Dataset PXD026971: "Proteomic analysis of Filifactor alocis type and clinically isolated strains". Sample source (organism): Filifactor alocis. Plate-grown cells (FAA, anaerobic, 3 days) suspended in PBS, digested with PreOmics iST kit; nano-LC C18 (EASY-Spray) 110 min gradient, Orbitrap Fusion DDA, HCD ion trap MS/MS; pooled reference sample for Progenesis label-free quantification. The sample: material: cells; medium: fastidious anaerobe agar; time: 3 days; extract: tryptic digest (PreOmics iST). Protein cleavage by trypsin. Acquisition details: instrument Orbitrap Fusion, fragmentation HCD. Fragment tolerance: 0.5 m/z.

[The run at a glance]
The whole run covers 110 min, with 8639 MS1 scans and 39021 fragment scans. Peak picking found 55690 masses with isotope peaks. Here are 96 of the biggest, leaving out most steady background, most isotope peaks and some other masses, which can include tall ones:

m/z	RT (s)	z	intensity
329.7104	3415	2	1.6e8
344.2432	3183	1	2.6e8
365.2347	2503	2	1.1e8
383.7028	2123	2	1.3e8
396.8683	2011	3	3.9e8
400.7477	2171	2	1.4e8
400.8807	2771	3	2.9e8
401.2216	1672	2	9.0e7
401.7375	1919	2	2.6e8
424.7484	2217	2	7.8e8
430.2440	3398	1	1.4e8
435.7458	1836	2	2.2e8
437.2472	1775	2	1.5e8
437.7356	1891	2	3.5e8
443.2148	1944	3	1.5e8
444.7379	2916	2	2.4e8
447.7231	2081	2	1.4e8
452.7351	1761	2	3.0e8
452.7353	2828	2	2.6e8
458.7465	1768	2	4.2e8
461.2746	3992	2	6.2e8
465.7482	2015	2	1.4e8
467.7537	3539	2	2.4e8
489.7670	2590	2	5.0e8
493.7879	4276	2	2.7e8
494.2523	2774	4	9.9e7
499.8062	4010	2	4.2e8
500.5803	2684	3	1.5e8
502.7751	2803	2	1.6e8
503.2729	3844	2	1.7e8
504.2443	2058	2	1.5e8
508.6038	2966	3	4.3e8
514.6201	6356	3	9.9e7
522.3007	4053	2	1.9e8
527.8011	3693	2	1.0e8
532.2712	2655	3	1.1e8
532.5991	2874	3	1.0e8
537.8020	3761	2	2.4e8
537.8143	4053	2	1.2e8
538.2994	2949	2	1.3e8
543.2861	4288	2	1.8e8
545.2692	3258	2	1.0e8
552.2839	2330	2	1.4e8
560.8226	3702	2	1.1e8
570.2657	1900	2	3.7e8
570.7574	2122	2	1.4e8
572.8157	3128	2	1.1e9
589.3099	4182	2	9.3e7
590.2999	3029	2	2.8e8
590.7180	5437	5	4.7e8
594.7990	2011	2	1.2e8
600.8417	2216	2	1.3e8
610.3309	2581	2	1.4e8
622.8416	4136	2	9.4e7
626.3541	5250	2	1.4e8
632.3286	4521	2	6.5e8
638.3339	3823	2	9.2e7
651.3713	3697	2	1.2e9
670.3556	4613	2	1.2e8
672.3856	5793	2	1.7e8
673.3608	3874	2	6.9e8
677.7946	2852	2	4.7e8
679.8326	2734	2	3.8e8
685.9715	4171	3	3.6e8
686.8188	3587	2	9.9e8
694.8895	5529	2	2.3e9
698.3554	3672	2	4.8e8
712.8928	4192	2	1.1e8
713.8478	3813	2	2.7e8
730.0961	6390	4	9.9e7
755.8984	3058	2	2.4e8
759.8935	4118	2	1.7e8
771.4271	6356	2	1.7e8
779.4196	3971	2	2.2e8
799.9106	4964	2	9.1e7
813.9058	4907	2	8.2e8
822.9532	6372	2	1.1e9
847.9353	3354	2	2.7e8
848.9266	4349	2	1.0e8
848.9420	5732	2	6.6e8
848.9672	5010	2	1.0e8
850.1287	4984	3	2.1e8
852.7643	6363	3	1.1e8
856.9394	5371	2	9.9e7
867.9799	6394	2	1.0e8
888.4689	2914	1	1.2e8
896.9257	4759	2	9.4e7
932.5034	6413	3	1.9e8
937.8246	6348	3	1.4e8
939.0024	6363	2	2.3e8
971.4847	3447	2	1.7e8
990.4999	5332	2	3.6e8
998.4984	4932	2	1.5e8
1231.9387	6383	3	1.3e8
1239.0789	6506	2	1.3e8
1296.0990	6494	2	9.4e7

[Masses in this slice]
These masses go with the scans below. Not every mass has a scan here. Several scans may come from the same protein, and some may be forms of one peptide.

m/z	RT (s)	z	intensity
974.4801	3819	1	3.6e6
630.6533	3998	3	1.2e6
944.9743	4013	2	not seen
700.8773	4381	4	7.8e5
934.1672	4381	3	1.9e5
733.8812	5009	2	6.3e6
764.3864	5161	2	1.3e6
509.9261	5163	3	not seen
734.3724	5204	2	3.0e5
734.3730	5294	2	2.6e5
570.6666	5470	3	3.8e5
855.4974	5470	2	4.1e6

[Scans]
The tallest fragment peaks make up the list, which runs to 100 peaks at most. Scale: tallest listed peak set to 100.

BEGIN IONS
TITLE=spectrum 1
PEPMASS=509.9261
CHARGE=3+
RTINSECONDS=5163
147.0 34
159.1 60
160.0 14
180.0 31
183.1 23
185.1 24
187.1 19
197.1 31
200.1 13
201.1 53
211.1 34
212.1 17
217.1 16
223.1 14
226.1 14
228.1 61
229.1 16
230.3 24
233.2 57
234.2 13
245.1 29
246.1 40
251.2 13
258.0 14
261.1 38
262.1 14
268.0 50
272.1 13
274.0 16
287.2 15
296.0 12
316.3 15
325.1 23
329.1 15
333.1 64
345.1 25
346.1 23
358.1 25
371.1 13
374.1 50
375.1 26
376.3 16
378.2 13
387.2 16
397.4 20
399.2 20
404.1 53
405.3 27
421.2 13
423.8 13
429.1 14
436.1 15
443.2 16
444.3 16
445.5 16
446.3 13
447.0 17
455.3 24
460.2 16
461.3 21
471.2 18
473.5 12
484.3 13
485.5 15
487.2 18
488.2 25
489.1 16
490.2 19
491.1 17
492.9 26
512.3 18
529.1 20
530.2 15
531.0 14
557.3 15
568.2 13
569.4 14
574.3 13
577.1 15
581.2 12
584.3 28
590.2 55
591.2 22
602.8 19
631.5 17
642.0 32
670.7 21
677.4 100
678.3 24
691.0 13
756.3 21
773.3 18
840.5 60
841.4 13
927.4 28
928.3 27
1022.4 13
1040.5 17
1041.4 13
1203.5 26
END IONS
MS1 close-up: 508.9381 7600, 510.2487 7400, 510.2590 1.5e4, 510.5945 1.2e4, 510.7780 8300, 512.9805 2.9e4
Peak annotations: 147.0 y1 | 333.1 y2 | 404.1 y3 | 590.2 y4 | 677.4 y5 | 840.5 y6 | 927.4 y7 | 1040.5 y8 | 1203.5 y9 | 602.8 y9++ | 228.1 b2 | 325.1 b3 | 488.2 b4 | 387.2 y3-NH3 | 211.1 b2-NH3 | 159.1 W immonium | 591.2 y4 iso1 | 678.3 y5 iso1 | 841.4 y6 iso1 | 1041.4 y8 iso1
Putative IDs:
#1 INPYLSYSWAWK [firm, 99%]
From: Uncharacterized protein (HMPREF0389_00414, D6GS58)

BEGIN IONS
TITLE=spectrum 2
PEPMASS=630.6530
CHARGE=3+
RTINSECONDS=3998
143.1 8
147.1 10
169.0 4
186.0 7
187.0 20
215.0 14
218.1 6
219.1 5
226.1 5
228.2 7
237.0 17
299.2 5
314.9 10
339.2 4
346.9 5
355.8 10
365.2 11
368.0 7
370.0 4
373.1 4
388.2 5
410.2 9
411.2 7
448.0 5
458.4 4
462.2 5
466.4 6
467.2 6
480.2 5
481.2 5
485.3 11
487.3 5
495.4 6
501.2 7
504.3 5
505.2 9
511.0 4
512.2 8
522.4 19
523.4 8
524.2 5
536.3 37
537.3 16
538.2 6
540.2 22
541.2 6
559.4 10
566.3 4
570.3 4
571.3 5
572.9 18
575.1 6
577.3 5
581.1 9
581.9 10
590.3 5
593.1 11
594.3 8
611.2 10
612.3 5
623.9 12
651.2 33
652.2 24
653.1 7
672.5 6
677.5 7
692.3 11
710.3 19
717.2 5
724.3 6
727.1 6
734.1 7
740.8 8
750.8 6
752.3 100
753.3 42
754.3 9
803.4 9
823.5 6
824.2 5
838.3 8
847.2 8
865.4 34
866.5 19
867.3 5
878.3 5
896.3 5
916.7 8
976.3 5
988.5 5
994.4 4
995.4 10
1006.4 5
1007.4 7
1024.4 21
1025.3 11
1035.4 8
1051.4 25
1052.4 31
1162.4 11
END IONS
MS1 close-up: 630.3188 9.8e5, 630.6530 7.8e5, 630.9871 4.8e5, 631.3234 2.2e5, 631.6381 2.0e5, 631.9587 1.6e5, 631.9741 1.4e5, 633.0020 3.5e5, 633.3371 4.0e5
Peak annotations: 147.1 y1 | 218.1 y2 | 365.2 y3 | 536.3 y5 | 651.2 y6 | 752.3 y7 | 865.4 y8 | 994.4 y9 | 1051.4 y10 | 590.3 y11++ | 916.7 y18++ | 299.2 b4 | 540.2 b6 | 611.2 b7 | 710.3 b8 | 355.8 b8++ | 838.3 b9 | 1024.4 b11 | 462.2 y4-NH3 | 1162.4 y11-NH3 | 692.3 b8-H2O | 1006.4 b11-H2O | 1007.4 b11-NH3 | 537.3 y5 iso1 | 541.2 b6 iso1 | 612.3 b7 iso1 | 753.3 y7 iso1 | 866.5 y8 iso1 | 1025.3 b11 iso1
Putative IDs:
#1 GSGPQIAVQGEITDGNFAK selected as M+1 [firm, 99%]
From: Uncharacterized protein (HMPREF0389_00414, D6GS58)

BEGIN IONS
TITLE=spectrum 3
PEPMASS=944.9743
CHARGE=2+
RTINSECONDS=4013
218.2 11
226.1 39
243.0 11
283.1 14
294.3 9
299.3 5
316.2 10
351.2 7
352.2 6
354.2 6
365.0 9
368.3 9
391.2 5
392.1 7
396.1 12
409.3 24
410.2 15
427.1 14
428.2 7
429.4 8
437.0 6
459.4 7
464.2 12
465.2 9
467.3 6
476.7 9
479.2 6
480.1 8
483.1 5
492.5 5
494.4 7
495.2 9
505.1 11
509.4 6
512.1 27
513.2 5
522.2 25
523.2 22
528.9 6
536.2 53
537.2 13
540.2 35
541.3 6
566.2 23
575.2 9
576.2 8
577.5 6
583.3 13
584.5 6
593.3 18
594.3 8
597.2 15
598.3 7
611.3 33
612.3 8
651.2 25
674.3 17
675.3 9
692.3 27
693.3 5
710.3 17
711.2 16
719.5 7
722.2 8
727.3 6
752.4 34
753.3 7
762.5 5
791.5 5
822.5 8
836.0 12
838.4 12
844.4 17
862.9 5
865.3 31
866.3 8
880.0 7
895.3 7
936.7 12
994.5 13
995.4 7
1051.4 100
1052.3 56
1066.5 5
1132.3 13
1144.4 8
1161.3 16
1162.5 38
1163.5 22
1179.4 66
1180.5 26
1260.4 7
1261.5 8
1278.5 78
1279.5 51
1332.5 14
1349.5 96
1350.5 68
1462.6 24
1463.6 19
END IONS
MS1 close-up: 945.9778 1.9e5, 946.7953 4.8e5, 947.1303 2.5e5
Peak annotations: 365.0 y3 | 479.2 y4 | 536.2 y5 | 651.2 y6 | 752.4 y7 | 865.3 y8 | 994.5 y9 | 1051.4 y10 | 1179.4 y11 | 1278.5 y12 | 1349.5 y13 | 1462.6 y14 | 844.4 y16++ | 427.1 b5 | 540.2 b6 | 611.3 b7 | 710.3 b8 | 838.4 b9 | 895.3 b10 | 1261.5 y12-NH3 | 1332.5 y13-NH3 | 522.2 b6-H2O | 593.3 b7-H2O | 692.3 b8-H2O | 512.1 a6 | 537.2 y5 iso1 | 541.3 b6 iso1 | 594.3 b7-H2O iso1 | 612.3 b7 iso1 | 753.3 y7 iso1 | 866.3 y8 iso1 | 995.4 y9 iso1 | 1052.3 y10 iso1 | 1180.5 y11 iso1 | 1279.5 y12 iso1 | 1350.5 y13 iso1 | 1463.6 y14 iso1
Putative IDs:
#1 GSGPQIAVQGEITDGNFAK [firm, 99%]
From: Uncharacterized protein (HMPREF0389_00414, D6GS58)

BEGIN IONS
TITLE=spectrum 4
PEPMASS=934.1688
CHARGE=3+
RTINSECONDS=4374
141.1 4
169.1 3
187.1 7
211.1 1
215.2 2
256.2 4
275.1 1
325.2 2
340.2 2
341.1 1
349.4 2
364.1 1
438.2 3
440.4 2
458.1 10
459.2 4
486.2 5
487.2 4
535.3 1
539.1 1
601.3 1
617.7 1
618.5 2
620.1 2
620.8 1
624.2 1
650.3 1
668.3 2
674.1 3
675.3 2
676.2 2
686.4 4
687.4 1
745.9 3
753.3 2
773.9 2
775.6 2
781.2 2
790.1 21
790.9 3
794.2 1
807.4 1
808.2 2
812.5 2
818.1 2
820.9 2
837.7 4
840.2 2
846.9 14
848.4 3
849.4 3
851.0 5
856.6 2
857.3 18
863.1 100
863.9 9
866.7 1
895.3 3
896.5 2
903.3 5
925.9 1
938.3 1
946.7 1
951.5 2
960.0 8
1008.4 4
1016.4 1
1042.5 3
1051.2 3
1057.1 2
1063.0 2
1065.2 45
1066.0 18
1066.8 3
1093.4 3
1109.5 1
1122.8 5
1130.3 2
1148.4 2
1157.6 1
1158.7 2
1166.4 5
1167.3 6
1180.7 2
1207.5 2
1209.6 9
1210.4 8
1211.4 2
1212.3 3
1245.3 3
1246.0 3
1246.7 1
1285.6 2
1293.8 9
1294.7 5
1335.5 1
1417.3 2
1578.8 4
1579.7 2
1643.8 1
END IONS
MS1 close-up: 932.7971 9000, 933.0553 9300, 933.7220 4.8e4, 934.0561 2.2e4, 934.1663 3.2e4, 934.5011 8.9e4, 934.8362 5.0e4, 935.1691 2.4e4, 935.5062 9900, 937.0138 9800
Peak annotations: 486.2 y4 | 686.4 y6 | 1578.8 y15 | 790.1 y15++ | 846.9 y16++ | 903.3 y17++ | 960.0 y18++ | 1065.2 y20++ | 1122.8 y21++ | 1166.4 y22++ | 1209.6 y23++ | 1245.3 y24++ | 1293.8 y25++ | 863.1 y25+++ | 851.0 b17-H2O++ | 187.1 a2 | 687.4 y6 iso1 | 1579.7 y15 iso1
Putative IDs:
#1 DVPASSDPLNIIPSGVRPPSDTVPNKK [firm, 99%]
From: Uncharacterized protein (HMPREF0389_00414, D6GS58)

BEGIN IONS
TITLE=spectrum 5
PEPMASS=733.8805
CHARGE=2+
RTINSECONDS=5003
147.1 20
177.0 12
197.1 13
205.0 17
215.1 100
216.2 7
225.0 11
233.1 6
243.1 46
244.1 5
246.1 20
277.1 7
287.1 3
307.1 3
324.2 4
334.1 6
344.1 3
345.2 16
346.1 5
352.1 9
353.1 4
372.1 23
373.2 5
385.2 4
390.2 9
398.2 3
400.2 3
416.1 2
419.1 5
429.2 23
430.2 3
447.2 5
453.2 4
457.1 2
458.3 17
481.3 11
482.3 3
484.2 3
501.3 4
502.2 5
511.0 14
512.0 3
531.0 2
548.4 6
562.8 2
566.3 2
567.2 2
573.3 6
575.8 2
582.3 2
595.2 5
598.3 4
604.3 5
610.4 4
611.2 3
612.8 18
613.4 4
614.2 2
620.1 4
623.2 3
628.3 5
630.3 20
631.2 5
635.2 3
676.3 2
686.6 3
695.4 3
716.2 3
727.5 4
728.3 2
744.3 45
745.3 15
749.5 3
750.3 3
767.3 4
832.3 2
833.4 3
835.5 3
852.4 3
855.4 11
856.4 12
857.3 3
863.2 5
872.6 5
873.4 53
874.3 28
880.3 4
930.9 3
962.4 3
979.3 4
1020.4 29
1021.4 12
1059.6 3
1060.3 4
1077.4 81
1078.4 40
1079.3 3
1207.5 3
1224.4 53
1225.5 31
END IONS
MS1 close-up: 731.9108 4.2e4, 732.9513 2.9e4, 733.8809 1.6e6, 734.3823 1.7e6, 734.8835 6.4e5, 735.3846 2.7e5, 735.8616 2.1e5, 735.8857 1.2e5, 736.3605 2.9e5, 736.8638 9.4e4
Peak annotations: 147.1 y1 | 246.1 y2 | 345.2 y3 | 458.3 y4 | 573.3 y5 | 630.3 y6 | 744.3 y7 | 873.4 y8 | 1020.4 y9 | 511.0 y9++ | 1077.4 y10 | 1224.4 y11 | 612.8 y11++ | 243.1 b2 | 390.2 b3 | 447.2 b4 | 855.4 y8-H2O | 856.4 y8-NH3 | 1207.5 y11-NH3 | 225.0 b2-H2O | 372.1 b3-H2O | 429.2 b4-H2O | 215.1 a2 | 419.1 a4 | 566.3 a5 | 373.2 b3-H2O iso1 | 430.2 b4-H2O iso1 | 631.2 y6 iso1 | 745.3 y7 iso1 | 857.3 y8-NH3 iso1 | 874.3 y8 iso1 | 1021.4 y9 iso1 | 1078.4 y10 iso1 | 1225.5 y11 iso1
Putative IDs:
#1 EIFGFENGDIVVK [firm, 99%]
From: Uncharacterized protein (HMPREF0389_00414, D6GS58)

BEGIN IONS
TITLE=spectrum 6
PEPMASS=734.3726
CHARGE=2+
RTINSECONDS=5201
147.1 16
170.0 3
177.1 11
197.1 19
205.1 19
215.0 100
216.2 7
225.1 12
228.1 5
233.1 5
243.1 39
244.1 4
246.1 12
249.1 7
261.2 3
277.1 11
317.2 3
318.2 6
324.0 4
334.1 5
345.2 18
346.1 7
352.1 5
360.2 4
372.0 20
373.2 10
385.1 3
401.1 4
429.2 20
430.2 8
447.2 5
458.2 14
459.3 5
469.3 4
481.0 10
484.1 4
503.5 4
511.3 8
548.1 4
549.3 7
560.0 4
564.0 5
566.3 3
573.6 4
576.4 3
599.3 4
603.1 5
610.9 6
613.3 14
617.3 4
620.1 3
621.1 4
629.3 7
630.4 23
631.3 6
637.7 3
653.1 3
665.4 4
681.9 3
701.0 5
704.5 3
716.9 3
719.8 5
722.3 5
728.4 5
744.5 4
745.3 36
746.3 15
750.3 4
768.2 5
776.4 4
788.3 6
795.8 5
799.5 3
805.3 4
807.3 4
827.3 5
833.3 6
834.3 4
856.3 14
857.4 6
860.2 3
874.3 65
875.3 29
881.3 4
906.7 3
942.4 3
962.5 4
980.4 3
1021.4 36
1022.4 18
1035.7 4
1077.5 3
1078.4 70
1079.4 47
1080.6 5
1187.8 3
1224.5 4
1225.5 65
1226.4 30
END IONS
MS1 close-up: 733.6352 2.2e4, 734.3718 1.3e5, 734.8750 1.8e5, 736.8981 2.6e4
Relative to scan 5, the neutral mass is about 0.98 Da heavier. Shared peaks include scan 5's b2, b4, y1, y2, y3, y4, y6 and y9++.
Peak annotations: 147.1 y1 | 246.1 y2 | 345.2 y3 | 458.2 y4 | 630.4 y6 | 745.3 y7 | 874.3 y8 | 1021.4 y9 | 511.3 y9++ | 1078.4 y10 | 1225.5 y11 | 243.1 b2 | 447.2 b4 | 228.1 y2-H2O | 856.3 y8-H2O | 225.1 b2-H2O | 372.0 b3-H2O | 429.2 b4-H2O | 215.0 a2 | 566.3 a5 | 613.3 y6-NH3 or y11++ | 430.2 b4-H2O iso1 | 459.3 y4 iso1 | 631.3 y6 iso1 | 746.3 y7 iso1 | 875.3 y8 iso1 | 1022.4 y9 iso1 | 1079.4 y10 iso1 | 1226.4 y11 iso1
Putative IDs:
#1 EIFGFEN[Deamidated]GDIVVK [good, 95%]
From: Uncharacterized protein (HMPREF0389_00414, D6GS58)

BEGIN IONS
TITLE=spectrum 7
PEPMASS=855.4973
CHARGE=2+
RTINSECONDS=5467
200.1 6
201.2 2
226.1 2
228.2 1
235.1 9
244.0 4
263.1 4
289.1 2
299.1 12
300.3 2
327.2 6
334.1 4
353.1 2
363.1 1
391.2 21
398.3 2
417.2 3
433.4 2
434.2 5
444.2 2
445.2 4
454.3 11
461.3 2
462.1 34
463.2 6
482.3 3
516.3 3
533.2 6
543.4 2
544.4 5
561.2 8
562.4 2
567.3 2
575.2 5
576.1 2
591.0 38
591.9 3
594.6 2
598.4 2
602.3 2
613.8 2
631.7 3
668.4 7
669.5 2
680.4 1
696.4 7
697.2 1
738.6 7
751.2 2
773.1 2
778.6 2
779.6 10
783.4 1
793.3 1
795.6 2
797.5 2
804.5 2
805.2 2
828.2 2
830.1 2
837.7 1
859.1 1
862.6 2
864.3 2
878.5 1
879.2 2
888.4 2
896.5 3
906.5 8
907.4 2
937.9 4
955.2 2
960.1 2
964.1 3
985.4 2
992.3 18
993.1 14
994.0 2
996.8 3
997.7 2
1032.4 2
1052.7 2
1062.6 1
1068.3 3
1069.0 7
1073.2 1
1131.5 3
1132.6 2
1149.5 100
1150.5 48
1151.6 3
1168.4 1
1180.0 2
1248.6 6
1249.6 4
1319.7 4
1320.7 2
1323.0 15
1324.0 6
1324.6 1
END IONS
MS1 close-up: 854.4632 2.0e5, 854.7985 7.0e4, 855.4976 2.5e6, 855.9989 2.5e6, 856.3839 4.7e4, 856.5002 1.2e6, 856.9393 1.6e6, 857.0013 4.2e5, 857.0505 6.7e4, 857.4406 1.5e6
Peak annotations: 244.0 y2 | 454.3 y4 | 567.3 y5 | 668.4 y6 | 896.5 y8 | 1149.5 y11 | 575.2 y11++ | 1248.6 y12 | 1319.7 y13 | 263.1 b2 | 391.2 b3 | 462.1 b4 | 561.2 b5 | 226.1 y2-H2O | 1131.5 y11-H2O | 445.2 b4-NH3 | 544.4 b5-NH3 | 235.1 a2 | 434.2 a4 | 533.2 a5 | 463.2 b4 iso1 | 562.4 b5 iso1 | 669.5 y6 iso1 | 1150.5 y11 iso1 | 1249.6 y12 iso1 | 1320.7 y13 iso1
Putative IDs:
#1 YVQAVPGVLDTLPLPK [firm, 99%]
From: Uncharacterized protein (HMPREF0389_00414, D6GS58)

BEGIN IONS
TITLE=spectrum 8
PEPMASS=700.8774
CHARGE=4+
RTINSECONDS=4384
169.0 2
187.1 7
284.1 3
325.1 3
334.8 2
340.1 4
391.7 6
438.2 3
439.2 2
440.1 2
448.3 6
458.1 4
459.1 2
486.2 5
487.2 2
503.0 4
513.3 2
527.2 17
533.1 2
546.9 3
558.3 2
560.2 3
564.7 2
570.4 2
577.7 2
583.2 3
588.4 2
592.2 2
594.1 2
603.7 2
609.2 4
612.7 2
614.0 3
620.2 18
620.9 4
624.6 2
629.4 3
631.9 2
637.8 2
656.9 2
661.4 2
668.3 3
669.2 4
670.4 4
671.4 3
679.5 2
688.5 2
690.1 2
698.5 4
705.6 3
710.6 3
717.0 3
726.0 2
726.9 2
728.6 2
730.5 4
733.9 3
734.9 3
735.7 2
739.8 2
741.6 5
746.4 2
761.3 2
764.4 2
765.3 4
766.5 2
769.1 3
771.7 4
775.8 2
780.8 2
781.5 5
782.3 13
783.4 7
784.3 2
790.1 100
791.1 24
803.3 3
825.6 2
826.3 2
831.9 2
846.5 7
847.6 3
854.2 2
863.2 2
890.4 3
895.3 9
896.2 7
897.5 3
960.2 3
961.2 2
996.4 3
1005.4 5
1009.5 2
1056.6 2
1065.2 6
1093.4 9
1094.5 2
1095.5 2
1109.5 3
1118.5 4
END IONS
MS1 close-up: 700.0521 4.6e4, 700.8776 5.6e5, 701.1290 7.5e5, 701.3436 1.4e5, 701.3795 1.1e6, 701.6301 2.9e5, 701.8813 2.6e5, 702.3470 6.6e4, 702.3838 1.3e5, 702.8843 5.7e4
The same neutral mass as scan 4, in a different charge state and at about the same time. The peaks in common include that scan's y4, y15++, y16++ and y18++.
Peak annotations: 486.2 y4 | 620.2 y11++ | 790.1 y15++ | 527.2 y15+++ | 846.5 y16++ | 960.2 y18++ | 996.4 b10 | 1109.5 b11 | 782.3 b16++ | 187.1 a2 | 487.2 y4 iso1
Putative IDs:
#1 DVPASSDPLNIIPSGVRPPSDTVPNKK [good, 90%]
From: Uncharacterized protein (HMPREF0389_00414, D6GS58)

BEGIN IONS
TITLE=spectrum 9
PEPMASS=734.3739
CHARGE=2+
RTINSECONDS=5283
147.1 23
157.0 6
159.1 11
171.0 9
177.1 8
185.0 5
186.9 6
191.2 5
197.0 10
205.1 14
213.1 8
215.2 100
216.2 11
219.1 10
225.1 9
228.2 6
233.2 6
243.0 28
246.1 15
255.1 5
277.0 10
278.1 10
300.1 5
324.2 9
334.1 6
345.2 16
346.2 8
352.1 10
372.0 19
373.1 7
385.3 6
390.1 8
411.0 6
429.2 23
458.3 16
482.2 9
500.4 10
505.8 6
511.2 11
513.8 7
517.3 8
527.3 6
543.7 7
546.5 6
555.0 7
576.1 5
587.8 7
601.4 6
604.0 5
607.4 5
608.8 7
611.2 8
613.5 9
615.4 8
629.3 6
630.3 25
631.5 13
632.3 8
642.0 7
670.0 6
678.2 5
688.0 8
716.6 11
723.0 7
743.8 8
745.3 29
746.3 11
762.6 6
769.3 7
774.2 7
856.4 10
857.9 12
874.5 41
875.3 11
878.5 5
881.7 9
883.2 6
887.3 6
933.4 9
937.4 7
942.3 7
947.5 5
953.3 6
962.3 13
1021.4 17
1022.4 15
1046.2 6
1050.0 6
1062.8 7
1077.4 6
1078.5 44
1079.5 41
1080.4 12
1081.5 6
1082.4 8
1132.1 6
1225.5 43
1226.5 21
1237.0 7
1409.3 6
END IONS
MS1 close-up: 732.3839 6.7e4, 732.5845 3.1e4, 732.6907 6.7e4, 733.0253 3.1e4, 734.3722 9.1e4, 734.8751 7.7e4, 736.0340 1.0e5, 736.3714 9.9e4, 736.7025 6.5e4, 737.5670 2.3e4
The same precursor as scan 6. Recurring here: scan 6's y4, y6, y7, y8, y9, y9++, y10 and y11.
Peak annotations: 147.1 y1 | 246.1 y2 | 345.2 y3 | 458.3 y4 | 630.3 y6 | 745.3 y7 | 874.5 y8 | 1021.4 y9 | 511.2 y9++ | 1078.5 y10 | 1225.5 y11 | 613.5 y11++ | 670.0 y12++ | 243.0 b2 | 390.1 b3 | 228.2 y2-H2O | 856.4 y8-H2O | 225.1 b2-H2O | 372.0 b3-H2O | 429.2 b4-H2O | 215.2 a2 | 631.5 y6 iso1 | 746.3 y7 iso1 | 875.3 y8 iso1 | 1226.5 y11 iso1
Putative IDs:
#1 EIFGFEN[Deamidated]GDIVVK [firm, 98%]
From: Uncharacterized protein (HMPREF0389_00414, D6GS58)

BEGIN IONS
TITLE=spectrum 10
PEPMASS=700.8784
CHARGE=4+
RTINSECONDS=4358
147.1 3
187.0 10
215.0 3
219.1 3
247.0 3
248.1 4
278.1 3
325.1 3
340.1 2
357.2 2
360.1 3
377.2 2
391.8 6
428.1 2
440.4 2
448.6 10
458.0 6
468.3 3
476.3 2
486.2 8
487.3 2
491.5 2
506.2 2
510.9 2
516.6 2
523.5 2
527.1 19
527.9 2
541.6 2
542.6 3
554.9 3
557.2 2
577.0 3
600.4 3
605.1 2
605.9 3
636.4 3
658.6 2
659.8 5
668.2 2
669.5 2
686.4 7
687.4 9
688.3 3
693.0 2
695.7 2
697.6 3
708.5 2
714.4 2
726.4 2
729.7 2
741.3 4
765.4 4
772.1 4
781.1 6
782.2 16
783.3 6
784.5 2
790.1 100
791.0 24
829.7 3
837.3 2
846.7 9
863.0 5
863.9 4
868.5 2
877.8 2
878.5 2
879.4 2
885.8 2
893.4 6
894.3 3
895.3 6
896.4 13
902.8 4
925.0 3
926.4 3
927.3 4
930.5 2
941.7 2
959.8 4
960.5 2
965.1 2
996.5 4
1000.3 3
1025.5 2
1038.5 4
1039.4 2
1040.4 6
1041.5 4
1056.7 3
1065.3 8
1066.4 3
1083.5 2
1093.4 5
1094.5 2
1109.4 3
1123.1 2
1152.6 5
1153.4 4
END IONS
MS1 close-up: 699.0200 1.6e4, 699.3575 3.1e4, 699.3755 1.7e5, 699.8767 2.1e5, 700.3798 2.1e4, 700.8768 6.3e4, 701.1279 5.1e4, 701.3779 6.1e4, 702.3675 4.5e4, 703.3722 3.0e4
The same neutral mass as scan 4, in a different charge state and at about the same time. Recurring here: that scan's y4, y6, y15++, y16++ and y20++.
Peak annotations: 147.1 y1 | 486.2 y4 | 686.4 y6 | 790.1 y15++ | 527.1 y15+++ | 846.7 y16++ | 1065.3 y20++ | 215.0 b2 | 996.5 b10 | 782.2 b16++ | 187.0 a2 | 487.3 y4 iso1
Putative IDs:
#1 DVPASSDPLNIIPSGVRPPSDTVPNKK [firm, 99%]
From: Uncharacterized protein (HMPREF0389_00414, D6GS58)

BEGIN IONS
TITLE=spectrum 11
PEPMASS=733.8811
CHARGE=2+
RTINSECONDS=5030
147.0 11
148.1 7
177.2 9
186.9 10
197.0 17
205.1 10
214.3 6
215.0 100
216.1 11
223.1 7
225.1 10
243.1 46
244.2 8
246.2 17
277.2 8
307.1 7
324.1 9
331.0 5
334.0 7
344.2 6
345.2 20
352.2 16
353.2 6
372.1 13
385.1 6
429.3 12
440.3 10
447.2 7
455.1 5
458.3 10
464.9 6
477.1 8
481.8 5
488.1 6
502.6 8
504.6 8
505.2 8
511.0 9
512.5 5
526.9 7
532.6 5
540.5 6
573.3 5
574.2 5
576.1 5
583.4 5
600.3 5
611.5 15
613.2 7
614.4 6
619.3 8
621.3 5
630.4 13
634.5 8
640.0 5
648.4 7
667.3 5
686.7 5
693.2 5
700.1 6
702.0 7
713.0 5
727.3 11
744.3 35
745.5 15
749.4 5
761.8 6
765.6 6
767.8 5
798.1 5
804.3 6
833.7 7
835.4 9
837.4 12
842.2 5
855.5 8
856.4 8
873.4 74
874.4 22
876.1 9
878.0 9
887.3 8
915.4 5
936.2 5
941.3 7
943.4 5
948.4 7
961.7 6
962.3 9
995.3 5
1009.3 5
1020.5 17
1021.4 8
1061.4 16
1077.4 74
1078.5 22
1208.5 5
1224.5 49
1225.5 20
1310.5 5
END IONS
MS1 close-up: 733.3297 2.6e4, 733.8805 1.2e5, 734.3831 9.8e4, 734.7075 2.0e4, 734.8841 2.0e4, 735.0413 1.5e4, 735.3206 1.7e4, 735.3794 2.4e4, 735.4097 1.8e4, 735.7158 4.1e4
Same precursor as scan 5 and at about the same time. Shared peaks include that scan's y5, y6, y7, y8, y9, y9++, y10 and y11.
Peak annotations: 147.0 y1 | 246.2 y2 | 345.2 y3 | 458.3 y4 | 573.3 y5 | 630.4 y6 | 744.3 y7 | 873.4 y8 | 1020.5 y9 | 511.0 y9++ | 1077.4 y10 | 1224.5 y11 | 243.1 b2 | 447.2 b4 | 837.4 b7 | 440.3 y4-H2O | 727.3 y7-NH3 | 855.5 y8-H2O | 225.1 b2-H2O | 372.1 b3-H2O | 429.3 b4-H2O | 215.0 a2 | 874.4 y8 iso1 | 1021.4 y9 iso1 | 1078.5 y10 iso1 | 1225.5 y11 iso1
Putative IDs:
#1 EIFGFENGDIVVK [firm, 99%]
From: Uncharacterized protein (HMPREF0389_00414, D6GS58)

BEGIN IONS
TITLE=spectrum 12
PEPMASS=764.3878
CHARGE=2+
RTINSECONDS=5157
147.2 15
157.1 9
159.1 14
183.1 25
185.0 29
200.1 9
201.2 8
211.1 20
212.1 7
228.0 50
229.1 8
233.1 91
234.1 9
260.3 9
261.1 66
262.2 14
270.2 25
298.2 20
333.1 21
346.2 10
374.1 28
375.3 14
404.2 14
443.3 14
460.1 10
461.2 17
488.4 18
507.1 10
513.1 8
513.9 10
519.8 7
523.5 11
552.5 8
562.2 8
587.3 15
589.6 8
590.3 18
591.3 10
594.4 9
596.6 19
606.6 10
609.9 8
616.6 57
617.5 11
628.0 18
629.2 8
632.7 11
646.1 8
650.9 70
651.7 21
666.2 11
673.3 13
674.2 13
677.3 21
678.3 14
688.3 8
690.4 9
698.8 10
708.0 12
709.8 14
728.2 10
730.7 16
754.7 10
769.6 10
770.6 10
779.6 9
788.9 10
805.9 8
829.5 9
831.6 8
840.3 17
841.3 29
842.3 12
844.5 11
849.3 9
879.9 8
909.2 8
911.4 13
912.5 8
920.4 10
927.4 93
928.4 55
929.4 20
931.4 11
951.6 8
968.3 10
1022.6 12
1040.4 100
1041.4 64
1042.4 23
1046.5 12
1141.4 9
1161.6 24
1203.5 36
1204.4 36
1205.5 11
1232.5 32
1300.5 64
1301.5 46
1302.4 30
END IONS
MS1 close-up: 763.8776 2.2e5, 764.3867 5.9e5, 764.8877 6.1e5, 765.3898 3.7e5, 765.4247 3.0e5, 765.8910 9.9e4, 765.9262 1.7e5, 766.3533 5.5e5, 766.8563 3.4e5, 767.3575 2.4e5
The same neutral mass as scan 1, at another charge and at about the same time. Recurring here: scan 1's y2, y3, y4, y5, y6, y7, y8 and y9.
Peak annotations: 333.1 y2 | 404.2 y3 | 590.3 y4 | 677.3 y5 | 840.3 y6 | 927.4 y7 | 1040.4 y8 | 1203.5 y9 | 1300.5 y10 | 650.9 y10++ | 228.0 b2 | 688.3 b6 | 211.1 b2-NH3 | 920.4 b8-H2O | 460.1 a4 | 159.1 W immonium | 928.4 y7 iso1 | 1041.4 y8 iso1 | 1301.5 y10 iso1
Putative IDs:
#1 INPYLSYSWAWK [firm, 99%]
From: Uncharacterized protein (HMPREF0389_00414, D6GS58)

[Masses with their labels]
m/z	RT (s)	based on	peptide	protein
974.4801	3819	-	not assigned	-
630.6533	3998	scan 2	GSGPQIAVQGEITDGNFAK selected as M+1	Uncharacterized protein (D6GS58)
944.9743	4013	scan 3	GSGPQIAVQGEITDGNFAK	Uncharacterized protein (D6GS58)
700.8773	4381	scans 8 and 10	DVPASSDPLNIIPSGVRPPSDTVPNKK	Uncharacterized protein (D6GS58)
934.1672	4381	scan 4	DVPASSDPLNIIPSGVRPPSDTVPNKK	Uncharacterized protein (D6GS58)
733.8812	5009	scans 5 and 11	EIFGFENGDIVVK	Uncharacterized protein (D6GS58)
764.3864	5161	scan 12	INPYLSYSWAWK	Uncharacterized protein (D6GS58)
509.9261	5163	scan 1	INPYLSYSWAWK	Uncharacterized protein (D6GS58)
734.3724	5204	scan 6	EIFGFEN[Deamidated]GDIVVK	Uncharacterized protein (D6GS58)
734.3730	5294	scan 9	EIFGFEN[Deamidated]GDIVVK	Uncharacterized protein (D6GS58)
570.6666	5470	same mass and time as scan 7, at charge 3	YVQAVPGVLDTLPLPK	Uncharacterized protein (D6GS58)
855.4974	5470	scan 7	YVQAVPGVLDTLPLPK	Uncharacterized protein (D6GS58)

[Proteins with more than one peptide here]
- Scans 1, 2, 3, 4, 5, 6, 7, 8, 9, 10, 11 and 12: 5 peptides of Uncharacterized protein (HMPREF0389_00414, D6GS58). These scans cover residues 252-267, 271-282, 284-310 and 333-364 of its 489 residues.